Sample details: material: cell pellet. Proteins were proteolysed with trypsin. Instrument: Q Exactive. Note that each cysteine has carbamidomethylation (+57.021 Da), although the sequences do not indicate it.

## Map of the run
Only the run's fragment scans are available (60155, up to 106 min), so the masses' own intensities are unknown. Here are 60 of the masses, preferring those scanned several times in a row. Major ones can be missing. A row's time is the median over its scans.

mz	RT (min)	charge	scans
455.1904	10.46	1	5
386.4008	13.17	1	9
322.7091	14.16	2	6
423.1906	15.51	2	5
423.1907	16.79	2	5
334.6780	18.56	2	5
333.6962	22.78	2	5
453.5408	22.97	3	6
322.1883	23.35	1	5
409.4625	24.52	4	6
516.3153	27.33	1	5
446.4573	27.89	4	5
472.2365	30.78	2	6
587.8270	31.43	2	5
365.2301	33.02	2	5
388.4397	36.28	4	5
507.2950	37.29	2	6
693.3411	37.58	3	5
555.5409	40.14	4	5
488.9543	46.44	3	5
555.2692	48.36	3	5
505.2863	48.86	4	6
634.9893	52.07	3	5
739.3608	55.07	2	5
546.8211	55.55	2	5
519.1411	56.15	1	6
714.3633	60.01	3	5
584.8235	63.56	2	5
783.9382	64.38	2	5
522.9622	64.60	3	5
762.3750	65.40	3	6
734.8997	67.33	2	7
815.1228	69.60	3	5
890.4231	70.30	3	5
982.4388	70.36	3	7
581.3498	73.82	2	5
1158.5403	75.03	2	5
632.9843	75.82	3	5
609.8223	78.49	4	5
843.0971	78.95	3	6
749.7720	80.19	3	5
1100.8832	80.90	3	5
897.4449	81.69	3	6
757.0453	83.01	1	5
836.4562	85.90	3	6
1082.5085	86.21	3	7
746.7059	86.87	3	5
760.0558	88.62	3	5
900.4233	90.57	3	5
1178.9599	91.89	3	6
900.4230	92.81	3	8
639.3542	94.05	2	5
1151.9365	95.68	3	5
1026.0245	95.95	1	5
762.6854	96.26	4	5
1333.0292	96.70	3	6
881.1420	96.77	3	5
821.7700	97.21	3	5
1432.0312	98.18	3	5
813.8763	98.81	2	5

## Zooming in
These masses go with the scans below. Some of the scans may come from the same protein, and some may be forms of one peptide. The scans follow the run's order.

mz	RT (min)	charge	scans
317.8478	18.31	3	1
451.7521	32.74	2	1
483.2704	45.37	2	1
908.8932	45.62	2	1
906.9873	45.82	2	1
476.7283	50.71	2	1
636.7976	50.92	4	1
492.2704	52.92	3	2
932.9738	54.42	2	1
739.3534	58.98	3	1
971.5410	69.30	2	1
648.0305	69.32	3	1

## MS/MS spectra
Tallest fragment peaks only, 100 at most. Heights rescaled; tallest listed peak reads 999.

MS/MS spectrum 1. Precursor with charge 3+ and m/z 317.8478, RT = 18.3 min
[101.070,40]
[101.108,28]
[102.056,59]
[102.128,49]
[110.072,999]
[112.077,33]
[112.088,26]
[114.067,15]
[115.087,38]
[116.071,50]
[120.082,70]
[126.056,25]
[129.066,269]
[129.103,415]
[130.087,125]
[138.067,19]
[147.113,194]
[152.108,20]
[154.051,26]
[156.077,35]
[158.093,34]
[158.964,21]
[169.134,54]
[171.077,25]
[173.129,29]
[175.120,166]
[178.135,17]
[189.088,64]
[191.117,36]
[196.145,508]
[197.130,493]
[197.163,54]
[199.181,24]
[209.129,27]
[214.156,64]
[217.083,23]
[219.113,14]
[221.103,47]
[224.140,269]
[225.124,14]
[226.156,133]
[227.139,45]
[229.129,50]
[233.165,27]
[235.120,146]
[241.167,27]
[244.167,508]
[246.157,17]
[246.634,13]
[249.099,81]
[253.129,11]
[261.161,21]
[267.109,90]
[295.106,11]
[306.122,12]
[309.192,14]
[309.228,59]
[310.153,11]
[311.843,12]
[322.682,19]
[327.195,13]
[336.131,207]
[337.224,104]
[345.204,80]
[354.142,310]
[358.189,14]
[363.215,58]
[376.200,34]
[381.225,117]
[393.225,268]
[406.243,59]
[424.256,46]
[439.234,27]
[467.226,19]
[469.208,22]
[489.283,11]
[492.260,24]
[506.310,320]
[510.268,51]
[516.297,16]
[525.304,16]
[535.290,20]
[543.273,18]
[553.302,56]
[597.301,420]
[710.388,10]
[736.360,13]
Best match: QIISEHPK
Estimated probability: 0.99
Peak identities: 147.113 (y1), 244.167 (y2), 381.225 (y3), 191.117 (y3^2), 510.268 (y4), 597.301 (y5), 710.388 (y6), 129.103 (y1-H2O), 130.087 (y1-NH3), 226.156 (y2-H2O), 227.139 (y2-NH3), 363.215 (y3-H2O), 492.260 (y4-H2O), 246.634 (y4-H2O^2), 224.140 (b2-H2O), 225.124 (b2-NH3), 337.224 (b3-H2O), 424.256 (b4-H2O), 553.302 (b5-H2O), 101.070 (a1), 214.156 (a2), 311.843 (parent-H2O^3), 336.131 (int(SEH-H2O)), 354.142 (int(SEH)), 467.226 (int(ISEH)), 101.108 (imm. K), 102.056 (imm. E), 110.072 (imm. H)

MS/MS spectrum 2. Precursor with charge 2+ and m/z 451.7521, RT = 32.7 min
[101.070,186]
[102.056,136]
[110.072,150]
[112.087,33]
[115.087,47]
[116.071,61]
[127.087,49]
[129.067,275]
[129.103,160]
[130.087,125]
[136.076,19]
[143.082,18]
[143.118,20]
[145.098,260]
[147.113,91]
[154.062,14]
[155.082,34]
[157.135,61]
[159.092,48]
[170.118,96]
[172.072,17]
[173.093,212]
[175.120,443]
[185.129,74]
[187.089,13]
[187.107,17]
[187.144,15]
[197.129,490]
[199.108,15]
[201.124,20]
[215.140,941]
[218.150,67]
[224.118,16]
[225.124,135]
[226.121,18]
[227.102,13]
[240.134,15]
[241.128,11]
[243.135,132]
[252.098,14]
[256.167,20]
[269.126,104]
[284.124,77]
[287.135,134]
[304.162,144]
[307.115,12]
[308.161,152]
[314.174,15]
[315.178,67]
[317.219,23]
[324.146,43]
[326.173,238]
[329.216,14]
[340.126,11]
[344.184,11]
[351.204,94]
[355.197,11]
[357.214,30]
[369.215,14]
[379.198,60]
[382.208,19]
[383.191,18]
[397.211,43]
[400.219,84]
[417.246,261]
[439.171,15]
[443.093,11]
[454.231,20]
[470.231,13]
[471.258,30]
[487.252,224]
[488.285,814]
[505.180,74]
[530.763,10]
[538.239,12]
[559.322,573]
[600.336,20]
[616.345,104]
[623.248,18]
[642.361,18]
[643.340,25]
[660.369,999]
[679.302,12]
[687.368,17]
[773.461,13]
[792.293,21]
Best match: EITAALER
Estimated probability: 0.99
Peak identities: 175.120 (y1), 304.162 (y2), 417.246 (y3), 488.285 (y4), 559.322 (y5), 660.369 (y6), 773.461 (y7), 243.135 (b2), 344.184 (b3), 287.135 (y2-NH3), 400.219 (y3-NH3), 471.258 (y4-NH3), 642.361 (y6-H2O), 643.340 (y6-NH3), 225.124 (b2-H2O), 326.173 (b3-H2O), 397.211 (b4-H2O), 102.056 (a1), 215.140 (a2), 115.087 (int(AA-CO)), 143.082 (int(AA)), 145.098 (int(TA-CO)), 155.082 (int(TA-H2O)), 157.135 (int(AL-CO)), 173.093 (int(TA)), 185.129 (int(AL)), 256.167 (int(AAL)), 314.174 (int(ALE)), 357.214 (int(ITAA)), 112.087 (imm. R-NH3)

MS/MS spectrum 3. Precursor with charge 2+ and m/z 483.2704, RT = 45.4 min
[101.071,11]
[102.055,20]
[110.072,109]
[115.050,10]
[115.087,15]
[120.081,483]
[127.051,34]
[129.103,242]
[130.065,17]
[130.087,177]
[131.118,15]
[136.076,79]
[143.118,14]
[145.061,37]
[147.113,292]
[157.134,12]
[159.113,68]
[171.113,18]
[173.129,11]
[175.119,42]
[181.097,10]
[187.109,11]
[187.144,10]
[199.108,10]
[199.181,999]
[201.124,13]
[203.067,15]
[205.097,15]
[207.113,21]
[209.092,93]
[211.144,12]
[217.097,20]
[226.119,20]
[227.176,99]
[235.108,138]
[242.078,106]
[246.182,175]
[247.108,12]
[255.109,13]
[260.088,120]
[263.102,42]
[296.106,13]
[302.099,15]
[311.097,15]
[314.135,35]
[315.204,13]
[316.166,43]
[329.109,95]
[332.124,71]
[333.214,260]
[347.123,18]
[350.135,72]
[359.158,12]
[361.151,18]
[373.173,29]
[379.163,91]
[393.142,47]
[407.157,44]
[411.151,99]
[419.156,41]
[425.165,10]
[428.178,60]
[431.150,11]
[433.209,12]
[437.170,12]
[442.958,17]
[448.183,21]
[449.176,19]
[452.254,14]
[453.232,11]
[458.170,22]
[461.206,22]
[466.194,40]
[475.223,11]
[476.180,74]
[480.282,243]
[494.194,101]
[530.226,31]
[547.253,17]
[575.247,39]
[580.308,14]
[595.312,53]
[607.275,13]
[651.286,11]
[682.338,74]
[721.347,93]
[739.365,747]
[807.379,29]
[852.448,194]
Best match: LLGSDFSVK
Estimated probability: 0.99
Peak identities: 147.113 (y1), 246.182 (y2), 333.214 (y3), 480.282 (y4), 595.312 (y5), 682.338 (y6), 739.365 (y7), 852.448 (y8), 227.176 (b2), 129.103 (y1-H2O), 130.087 (y1-NH3), 315.204 (y3-H2O), 721.347 (y7-H2O), 199.181 (a2), 127.051 (int(GS-H2O)), 143.118 (int(LG-CO)), 145.061 (int(GS)), 159.113 (int(SV-CO)), 171.113 (int(LG)), 187.109 (int(SV)), 203.067 (int(SD)), 207.113 (int(FS-CO)), 217.097 (int(FS-H2O)), 235.108 (int(FS)), 242.078 (int(GSD-H2O)), 260.088 (int(GSD)), 263.102 (int(DF)), 332.124 (int(SDF-H2O)), 350.135 (int(SDF)), 373.173 (int(LGSD)), 407.157 (int(GSDF)), 437.170 (int(SDFS)), 120.081 (imm. F)

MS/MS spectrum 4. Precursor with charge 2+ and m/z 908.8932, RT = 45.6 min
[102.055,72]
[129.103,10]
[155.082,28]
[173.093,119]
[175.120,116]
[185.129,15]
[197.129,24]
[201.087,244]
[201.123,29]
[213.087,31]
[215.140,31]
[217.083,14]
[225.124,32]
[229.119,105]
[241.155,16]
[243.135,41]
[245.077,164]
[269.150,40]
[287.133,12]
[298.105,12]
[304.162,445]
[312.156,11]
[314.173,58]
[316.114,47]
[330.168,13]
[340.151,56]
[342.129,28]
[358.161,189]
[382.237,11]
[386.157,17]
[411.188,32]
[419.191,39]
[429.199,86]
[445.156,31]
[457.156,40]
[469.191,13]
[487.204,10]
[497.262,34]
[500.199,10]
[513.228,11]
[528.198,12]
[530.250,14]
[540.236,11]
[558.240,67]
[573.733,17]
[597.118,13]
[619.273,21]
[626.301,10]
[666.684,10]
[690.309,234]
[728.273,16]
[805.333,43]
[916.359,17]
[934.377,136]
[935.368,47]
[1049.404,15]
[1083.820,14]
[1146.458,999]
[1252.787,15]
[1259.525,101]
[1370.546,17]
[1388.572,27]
Best match: AELDELPDEDAAEDER
Estimated probability: 0.99
Peak identities: 175.120 (y1), 304.162 (y2), 419.191 (y3), 619.273 (y5), 690.309 (y6), 805.333 (y7), 934.377 (y8), 1049.404 (y9), 1146.458 (y10), 573.733 (y10^2), 201.087 (b2), 314.173 (b3), 429.199 (b4), 558.240 (b5), 287.133 (y2-NH3), 916.359 (y8-H2O), 411.188 (b4-H2O), 540.236 (b5-H2O), 173.093 (a2), 530.250 (a5), 201.123 (int(LD-CO)), 213.087 (int(PD)), 215.140 (int(EL-CO)), 217.083 (int(DE-CO)), 225.124 (int(EL-H2O)), 229.119 (int(LD)), 243.135 (int(EL)), 245.077 (int(DE)), 298.105 (int(EDA-H2O)), 316.114 (int(EDA)), 340.151 (int(ELD-H2O)), 342.129 (int(PDE)), 358.161 (int(ELD)), 445.156 (int(AEDE)), 457.156 (int(PDED)), 487.204 (int(ELDE)), 528.198 (int(PDEDA)), 102.055 (imm. E)

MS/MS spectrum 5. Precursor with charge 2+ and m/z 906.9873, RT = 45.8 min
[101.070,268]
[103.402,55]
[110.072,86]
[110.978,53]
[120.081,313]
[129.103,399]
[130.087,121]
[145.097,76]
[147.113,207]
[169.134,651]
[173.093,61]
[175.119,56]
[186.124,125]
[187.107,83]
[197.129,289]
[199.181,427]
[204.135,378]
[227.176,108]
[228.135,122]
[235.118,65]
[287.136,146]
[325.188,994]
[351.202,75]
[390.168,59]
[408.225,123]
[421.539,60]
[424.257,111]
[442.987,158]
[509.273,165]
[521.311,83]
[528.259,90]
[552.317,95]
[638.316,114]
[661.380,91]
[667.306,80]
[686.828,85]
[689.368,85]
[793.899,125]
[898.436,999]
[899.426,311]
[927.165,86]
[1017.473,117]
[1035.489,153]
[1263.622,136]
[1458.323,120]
Best match: ILPVQVQHPYETGFGK
Estimated probability: 0.99
Peak identities: 147.113 (y1), 204.135 (y2), 351.202 (y3), 408.225 (y4), 509.273 (y5), 638.316 (y6), 898.436 (y8), 1035.489 (y9), 793.899 (y14^2), 227.176 (b2), 129.103 (y1-H2O), 130.087 (y1-NH3), 186.124 (y2-H2O), 187.107 (y2-NH3), 1017.473 (y9-H2O), 199.181 (a2), 169.134 (int(PV-CO)), 197.129 (int(PV)), 228.135 (int(VQ)), 235.118 (int(HP)), 325.188 (int(PVQ)), 390.168 (int(PYE)), 424.257 (int(PVQV)), 552.317 (int(PVQVQ)), 101.070 (imm. Q), 110.072 (imm. H), 120.081 (imm. F)

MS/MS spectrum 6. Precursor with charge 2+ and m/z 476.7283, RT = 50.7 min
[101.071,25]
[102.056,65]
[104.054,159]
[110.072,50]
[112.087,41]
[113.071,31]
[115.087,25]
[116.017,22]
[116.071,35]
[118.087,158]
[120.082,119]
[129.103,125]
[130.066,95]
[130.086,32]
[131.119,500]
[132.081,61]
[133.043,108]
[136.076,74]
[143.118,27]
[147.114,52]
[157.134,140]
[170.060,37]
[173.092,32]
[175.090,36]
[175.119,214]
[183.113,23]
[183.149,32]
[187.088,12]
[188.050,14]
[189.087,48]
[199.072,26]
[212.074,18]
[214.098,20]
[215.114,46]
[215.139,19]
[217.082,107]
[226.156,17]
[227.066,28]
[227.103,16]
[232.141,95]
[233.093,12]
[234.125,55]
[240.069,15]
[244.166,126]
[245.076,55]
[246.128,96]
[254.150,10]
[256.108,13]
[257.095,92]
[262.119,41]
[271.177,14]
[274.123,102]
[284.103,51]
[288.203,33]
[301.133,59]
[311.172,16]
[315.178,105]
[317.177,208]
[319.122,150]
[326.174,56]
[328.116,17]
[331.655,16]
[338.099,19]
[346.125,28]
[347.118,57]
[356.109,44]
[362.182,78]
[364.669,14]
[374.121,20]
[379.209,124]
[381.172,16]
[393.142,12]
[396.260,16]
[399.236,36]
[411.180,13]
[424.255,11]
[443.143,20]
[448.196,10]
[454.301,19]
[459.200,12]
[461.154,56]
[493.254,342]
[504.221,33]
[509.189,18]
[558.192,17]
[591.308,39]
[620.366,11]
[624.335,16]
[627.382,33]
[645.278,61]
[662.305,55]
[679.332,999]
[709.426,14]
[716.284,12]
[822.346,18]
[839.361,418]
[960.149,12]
Best match: LCWNFGR
Estimated probability: 0.99
Peak identities: 175.119 (y1), 232.141 (y2), 379.209 (y3), 493.254 (y4), 679.332 (y5), 839.361 (y6), 274.123 (b2), 215.114 (y2-NH3), 362.182 (y3-NH3), 662.305 (y5-NH3), 331.655 (y5-NH3^2), 246.128 (a2), 234.125 (int(NF-CO)), 262.119 (int(NF)), 301.133 (int(WN)), 319.122 (int(CW-CO)), 347.118 (int(CW)), 448.196 (int(WNF)), 112.087 (imm. R-NH3), 120.082 (imm. F), 133.043 (imm. C(cam))

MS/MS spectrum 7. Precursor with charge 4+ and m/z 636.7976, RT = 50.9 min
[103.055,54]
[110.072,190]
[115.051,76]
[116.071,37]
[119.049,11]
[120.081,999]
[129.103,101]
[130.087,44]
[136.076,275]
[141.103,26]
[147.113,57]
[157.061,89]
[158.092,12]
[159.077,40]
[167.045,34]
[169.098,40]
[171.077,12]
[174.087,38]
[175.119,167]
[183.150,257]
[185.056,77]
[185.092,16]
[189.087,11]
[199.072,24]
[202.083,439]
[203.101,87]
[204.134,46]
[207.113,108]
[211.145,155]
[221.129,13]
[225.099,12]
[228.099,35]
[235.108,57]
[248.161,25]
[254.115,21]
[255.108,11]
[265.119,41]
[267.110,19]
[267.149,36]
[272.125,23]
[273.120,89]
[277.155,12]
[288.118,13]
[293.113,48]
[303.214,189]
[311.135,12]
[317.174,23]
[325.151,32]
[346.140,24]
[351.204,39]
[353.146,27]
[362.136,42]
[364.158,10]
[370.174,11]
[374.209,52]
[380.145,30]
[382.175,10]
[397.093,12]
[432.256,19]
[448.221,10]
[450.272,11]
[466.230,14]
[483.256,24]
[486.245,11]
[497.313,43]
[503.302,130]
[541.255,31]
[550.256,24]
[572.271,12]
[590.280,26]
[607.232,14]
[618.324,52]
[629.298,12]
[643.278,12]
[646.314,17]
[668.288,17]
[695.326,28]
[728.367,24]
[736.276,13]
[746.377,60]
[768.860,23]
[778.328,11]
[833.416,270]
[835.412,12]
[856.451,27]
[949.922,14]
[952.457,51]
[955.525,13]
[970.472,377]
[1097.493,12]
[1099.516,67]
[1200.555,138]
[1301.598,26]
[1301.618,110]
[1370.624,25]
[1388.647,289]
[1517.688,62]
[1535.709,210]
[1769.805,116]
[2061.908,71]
Best match: SNAPLYESFFSTTEHSQDAEKR
Estimated probability: 0.99
Peak identities: 175.119 (y1), 303.214 (y2), 432.256 (y3), 503.302 (y4), 618.324 (y5), 746.377 (y6), 833.416 (y7), 970.472 (y8), 1099.516 (y9), 550.256 (y9^2), 1200.555 (y10), 1301.598 (y11), 1388.647 (y12), 1535.709 (y13), 1769.805 (y15), 949.922 (y16^2), 2061.908 (y17), 202.083 (b2), 273.120 (b3), 370.174 (b4), 483.256 (b5), 646.314 (b6), 158.092 (y1-NH3), 728.367 (y6-H2O), 952.457 (y8-H2O), 541.255 (y9-H2O^2), 1370.624 (y12-H2O), 1517.688 (y13-H2O), 185.056 (b2-NH3), 255.108 (b3-H2O), 353.146 (b4-NH3), 466.230 (b5-NH3), 629.298 (b6-NH3), 174.087 (a2), 141.103 (int(AP-CO)), 169.098 (int(AP)), 171.077 (int(ST-H2O)), 183.150 (int(PL-CO)), 185.092 (int(TT-H2O)), 189.087 (int(ST)), 203.101 (int(TT)), 207.113 (int(SF-CO)), 211.145 (int(PL)), 225.099 (int(HS)), 235.108 (int(SF)), 265.119 (int(YE-CO)), 267.110 (int(EH)), 277.155 (int(LY)), 293.113 (int(YE)), 362.136 (int(YES-H2O)), 374.209 (int(PLY)), 380.145 (int(YES)), 382.175 (int(SFF)), 590.280 (int(PLYES)), 110.072 (imm. H), 120.081 (imm. F), 136.076 (imm. Y)

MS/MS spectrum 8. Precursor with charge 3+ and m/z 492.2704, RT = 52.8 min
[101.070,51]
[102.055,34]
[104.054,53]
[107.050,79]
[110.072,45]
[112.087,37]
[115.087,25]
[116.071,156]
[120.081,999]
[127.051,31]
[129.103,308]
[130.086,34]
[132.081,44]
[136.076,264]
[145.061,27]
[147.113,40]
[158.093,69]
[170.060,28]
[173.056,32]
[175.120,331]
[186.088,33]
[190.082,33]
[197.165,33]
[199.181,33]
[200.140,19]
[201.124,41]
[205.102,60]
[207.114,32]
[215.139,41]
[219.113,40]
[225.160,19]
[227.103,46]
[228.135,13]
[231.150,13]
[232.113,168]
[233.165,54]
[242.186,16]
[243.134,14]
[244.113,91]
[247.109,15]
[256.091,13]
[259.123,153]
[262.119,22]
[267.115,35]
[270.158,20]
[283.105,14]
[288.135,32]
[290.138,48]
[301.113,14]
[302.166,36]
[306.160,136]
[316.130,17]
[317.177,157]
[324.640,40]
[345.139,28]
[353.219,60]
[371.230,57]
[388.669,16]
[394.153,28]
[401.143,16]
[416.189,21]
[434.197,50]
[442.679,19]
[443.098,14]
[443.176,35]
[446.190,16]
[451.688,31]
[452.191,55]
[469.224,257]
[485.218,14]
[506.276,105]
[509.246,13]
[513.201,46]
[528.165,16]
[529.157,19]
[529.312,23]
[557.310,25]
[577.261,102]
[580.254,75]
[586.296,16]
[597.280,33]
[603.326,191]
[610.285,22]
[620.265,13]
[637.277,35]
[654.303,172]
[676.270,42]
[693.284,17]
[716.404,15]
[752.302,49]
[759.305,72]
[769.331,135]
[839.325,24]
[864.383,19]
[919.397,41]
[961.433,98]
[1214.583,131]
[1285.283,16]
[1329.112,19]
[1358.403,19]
Best match: TAGDTVTLIPPAYR
Estimated probability: 0.90
Peak identities: 175.120 (y1), 506.276 (y4), 603.326 (y5), 302.166 (y5^2), 716.404 (y6), 345.139 (b4), 446.190 (b5), 158.093 (y1-NH3), 586.296 (y5-NH3), 112.087 (imm. R-NH3), 136.076 (imm. Y)

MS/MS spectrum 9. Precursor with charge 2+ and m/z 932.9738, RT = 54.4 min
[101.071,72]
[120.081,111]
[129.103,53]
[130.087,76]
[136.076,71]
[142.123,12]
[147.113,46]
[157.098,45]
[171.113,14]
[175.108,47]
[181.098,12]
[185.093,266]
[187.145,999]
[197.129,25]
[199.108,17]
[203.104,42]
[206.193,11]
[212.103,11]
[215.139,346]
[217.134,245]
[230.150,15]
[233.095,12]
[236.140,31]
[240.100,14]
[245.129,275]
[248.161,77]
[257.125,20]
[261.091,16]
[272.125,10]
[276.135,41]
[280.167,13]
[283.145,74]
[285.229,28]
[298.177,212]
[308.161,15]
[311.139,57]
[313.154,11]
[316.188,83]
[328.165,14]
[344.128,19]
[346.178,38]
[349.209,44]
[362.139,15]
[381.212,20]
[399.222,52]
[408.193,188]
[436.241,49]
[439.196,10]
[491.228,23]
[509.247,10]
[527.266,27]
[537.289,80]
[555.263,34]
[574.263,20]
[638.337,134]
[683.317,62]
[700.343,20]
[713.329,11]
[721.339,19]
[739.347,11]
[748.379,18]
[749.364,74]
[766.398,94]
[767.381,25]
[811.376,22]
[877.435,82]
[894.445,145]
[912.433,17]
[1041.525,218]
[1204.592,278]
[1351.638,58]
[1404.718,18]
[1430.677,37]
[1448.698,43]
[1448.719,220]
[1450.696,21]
Best match: TITTPFYFQQTTSTTK
Estimated probability: 0.99
Peak identities: 147.113 (y1), 248.161 (y2), 349.209 (y3), 436.241 (y4), 537.289 (y5), 638.337 (y6), 766.398 (y7), 894.445 (y8), 1041.525 (y9), 1204.592 (y10), 1448.698 (y12), 215.139 (b2), 316.188 (b3), 129.103 (y1-H2O), 130.087 (y1-NH3), 230.150 (y2-H2O), 748.379 (y7-H2O), 749.364 (y7-NH3), 877.435 (y8-NH3), 197.129 (b2-H2O), 298.177 (b3-H2O), 399.222 (b4-H2O), 187.145 (a2), 171.113 (int(TP-CO)), 175.108 (int(TT-CO)), 181.098 (int(TP-H2O)), 185.093 (int(TT-H2O)), 199.108 (int(TP)), 203.104 (int(TT)), 217.134 (int(PF-CO)), 245.129 (int(PF)), 257.125 (int(QQ)), 276.135 (int(FQ)), 283.145 (int(FY-CO)), 311.139 (int(FY)), 328.165 (int(TPF-H2O)), 346.178 (int(TPF)), 408.193 (int(PFY)), 439.196 (int(YFQ)), 555.263 (int(PFYF)), 683.317 (int(PFYFQ)), 811.376 (int(PFYFQQ)), 101.071 (imm. Q), 120.081 (imm. F), 136.076 (imm. Y)

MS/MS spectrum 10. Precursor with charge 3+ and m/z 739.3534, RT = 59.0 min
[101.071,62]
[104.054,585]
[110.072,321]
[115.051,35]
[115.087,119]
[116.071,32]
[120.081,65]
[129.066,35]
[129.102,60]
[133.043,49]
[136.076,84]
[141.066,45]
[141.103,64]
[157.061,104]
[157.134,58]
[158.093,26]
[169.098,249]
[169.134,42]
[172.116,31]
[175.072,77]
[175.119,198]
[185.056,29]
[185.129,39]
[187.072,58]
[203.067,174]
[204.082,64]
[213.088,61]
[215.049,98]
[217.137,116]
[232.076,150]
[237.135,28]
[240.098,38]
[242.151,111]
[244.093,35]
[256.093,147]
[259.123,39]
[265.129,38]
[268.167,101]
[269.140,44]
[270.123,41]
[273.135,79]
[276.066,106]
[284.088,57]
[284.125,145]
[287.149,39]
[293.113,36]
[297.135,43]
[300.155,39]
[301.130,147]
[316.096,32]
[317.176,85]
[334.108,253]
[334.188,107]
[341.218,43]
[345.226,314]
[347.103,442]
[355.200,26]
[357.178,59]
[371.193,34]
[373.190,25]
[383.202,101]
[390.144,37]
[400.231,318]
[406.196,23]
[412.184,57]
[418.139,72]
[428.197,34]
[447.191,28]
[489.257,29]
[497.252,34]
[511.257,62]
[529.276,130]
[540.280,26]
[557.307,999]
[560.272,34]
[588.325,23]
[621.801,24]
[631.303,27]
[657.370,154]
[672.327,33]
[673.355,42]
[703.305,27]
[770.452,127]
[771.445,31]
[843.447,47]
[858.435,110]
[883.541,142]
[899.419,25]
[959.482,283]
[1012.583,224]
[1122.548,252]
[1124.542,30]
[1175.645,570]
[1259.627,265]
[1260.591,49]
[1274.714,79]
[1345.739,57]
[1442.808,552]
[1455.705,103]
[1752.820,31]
Best match: SDMIQWPVHYTSVDPDAVR
Estimated probability: 0.99
Peak identities: 175.119 (y1), 345.226 (y3), 557.307 (y5), 672.327 (y6), 858.435 (y8), 959.482 (y9), 1122.548 (y10), 203.067 (b2), 334.108 (b3), 447.191 (b4), 158.093 (y1-NH3), 540.280 (y5-NH3), 185.056 (b2-H2O), 316.096 (b3-H2O), 175.072 (a2), 284.125 (int(PDA)), 334.188 (int(PVH)), 373.190 (int(MIQ)), 497.252 (int(PVHY)), 101.071 (imm. Q), 104.054 (imm. M), 110.072 (imm. H), 136.076 (imm. Y)
Further peaks fit a co-eluting peptide: ACDALGADPAVYELLKEPQR (3+), giving 232.076 (b2), 347.103 (b3), 400.231 (y3), 418.139 (b4), 529.276 (y4), 657.370 (y5), 770.452 (y6), 883.541 (y7), 1012.583 (y8), 1175.645 (y9), 1274.714 (y10), 1442.808 (y12)

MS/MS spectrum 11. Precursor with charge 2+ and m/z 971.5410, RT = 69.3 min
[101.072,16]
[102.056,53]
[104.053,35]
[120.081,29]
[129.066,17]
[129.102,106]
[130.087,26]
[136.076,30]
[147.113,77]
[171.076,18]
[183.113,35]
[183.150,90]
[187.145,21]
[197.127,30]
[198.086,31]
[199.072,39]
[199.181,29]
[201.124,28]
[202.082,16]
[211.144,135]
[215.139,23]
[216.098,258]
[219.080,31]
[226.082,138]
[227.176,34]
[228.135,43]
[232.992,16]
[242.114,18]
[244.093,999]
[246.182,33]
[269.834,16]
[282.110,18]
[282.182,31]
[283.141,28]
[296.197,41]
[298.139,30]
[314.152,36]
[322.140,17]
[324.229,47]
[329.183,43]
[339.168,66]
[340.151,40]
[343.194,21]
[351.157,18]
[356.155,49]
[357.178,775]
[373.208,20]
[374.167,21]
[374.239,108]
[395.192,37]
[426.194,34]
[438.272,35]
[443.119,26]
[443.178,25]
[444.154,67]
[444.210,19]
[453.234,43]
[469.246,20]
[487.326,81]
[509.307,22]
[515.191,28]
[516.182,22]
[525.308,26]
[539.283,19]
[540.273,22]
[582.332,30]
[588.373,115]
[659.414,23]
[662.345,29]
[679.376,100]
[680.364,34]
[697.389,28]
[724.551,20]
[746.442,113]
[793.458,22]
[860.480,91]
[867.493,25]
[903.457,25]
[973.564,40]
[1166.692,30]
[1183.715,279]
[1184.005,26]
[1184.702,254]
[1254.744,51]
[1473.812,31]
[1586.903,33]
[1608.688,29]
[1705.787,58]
Best match: NEILSMAPIINSATIGAVK
Estimated probability: 0.99
Peak identities: 147.113 (y1), 246.182 (y2), 374.239 (y4), 487.326 (y5), 588.373 (y6), 659.414 (y7), 746.442 (y8), 860.480 (y9), 973.564 (y10), 1183.715 (y12), 1254.744 (y13), 793.458 (y16^2), 244.093 (b2), 357.178 (b3), 129.102 (y1-H2O), 130.087 (y1-NH3), 1166.692 (y12-NH3), 226.082 (b2-H2O), 339.168 (b3-H2O), 340.151 (b3-NH3), 453.234 (b4-NH3), 539.283 (b5-H2O), 540.273 (b5-NH3), 216.098 (a2), 329.183 (a3), 101.072 (int(GA-CO)), 129.066 (int(GA)), 183.113 (int(LS-H2O)), 183.150 (int(PI-CO)), 187.145 (int(TI-CO)), 197.127 (int(TI-H2O)), 199.181 (int(IL-CO)), 201.124 (int(LS)), 202.082 (int(NS)), 211.144 (int(PI)), 215.139 (int(TI)), 219.080 (int(SM)), 227.176 (int(IL)), 228.135 (int(IN)), 282.182 (int(API)), 324.229 (int(PII)), 373.208 (int(SATI)), 374.167 (int(NSAT)), 438.272 (int(PIIN)), 525.308 (int(PIINS)), 102.056 (imm. E), 104.053 (imm. M)

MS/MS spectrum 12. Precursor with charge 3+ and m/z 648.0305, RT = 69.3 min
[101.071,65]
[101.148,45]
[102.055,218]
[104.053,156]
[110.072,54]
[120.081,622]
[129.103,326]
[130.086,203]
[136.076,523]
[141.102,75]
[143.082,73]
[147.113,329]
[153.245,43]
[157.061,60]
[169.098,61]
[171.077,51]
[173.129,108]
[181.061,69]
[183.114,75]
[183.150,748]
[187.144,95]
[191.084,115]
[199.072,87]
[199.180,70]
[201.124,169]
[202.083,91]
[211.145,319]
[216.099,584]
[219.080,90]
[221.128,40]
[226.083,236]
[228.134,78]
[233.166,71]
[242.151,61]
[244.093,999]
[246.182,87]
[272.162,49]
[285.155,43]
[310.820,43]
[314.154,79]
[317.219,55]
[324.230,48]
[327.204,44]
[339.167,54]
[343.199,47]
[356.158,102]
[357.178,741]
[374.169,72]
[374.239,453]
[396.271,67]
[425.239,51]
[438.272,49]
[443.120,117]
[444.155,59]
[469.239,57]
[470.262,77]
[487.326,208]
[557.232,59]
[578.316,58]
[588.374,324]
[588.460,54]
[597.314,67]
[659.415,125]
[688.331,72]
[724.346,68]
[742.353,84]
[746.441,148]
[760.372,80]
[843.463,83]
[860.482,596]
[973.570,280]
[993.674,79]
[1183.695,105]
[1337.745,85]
The same neutral mass as scan 11, at another charge and at about the same time. The peaks in common include scan 11's y4, y5, y6, y7, y8, y9, y10 and y12.
Best match: NEILSMAPIINSATIGAVK
Estimated probability: 0.99
Peak identities: 147.113 (y1), 246.182 (y2), 317.219 (y3), 374.239 (y4), 487.326 (y5), 588.374 (y6), 659.415 (y7), 746.441 (y8), 860.482 (y9), 973.570 (y10), 1183.695 (y12), 244.093 (b2), 357.178 (b3), 470.262 (b4), 688.331 (b6), 129.103 (y1-H2O), 130.086 (y1-NH3), 843.463 (y9-NH3), 226.083 (b2-H2O), 339.167 (b3-H2O), 742.353 (b7-NH3), 216.099 (a2), 141.102 (int(AP-CO)), 169.098 (int(AP)), 173.129 (int(LS-CO)), 183.114 (int(LS-H2O)), 183.150 (int(PI-CO)), 191.084 (int(SM-CO)), 201.124 (int(LS)), 202.083 (int(NS)), 211.145 (int(PI)), 219.080 (int(SM)), 228.134 (int(IN)), 242.151 (int(IGA)), 272.162 (int(TIG)), 324.230 (int(PII)), 343.199 (int(ATIG)), 374.169 (int(NSAT)), 438.272 (int(PIIN)), 102.055 (imm. E), 104.053 (imm. M)

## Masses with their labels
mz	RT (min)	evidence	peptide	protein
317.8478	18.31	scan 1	QIISEHPK	pheT
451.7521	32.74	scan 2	EITAALER	pheT
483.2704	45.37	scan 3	LLGSDFSVK	pheT
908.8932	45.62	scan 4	AELDELPDEDAAEDER	pheT
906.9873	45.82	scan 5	ILPVQVQHPYETGFGK	pheT
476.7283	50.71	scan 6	LCWNFGR	pheT
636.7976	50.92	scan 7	SNAPLYESFFSTTEHSQDAEKR	pheT
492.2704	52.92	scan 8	TAGDTVTLIPPAYR	pheT
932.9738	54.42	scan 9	TITTPFYFQQTTSTTK	pheT
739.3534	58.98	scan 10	SDMIQWPVHYTSVDPDAVR	pheT
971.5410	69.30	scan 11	NEILSMAPIINSATIGAVK	pheT
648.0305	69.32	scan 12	NEILSMAPIINSATIGAVK	pheT

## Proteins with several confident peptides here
- Scans 1, 2, 3, 4, 5, 6, 7, 8, 9, 10, 11 and 12: 11 peptides of Phenylalanine--tRNA ligase beta subunit (pheT, A0A0B7GSH2, Treponema phagedenis). These scans cover residues 54-69, 101-122, 162-168, 180-198, 212-219, 241-259, 295-326, 332-348 and 355-368 of its 593 residues.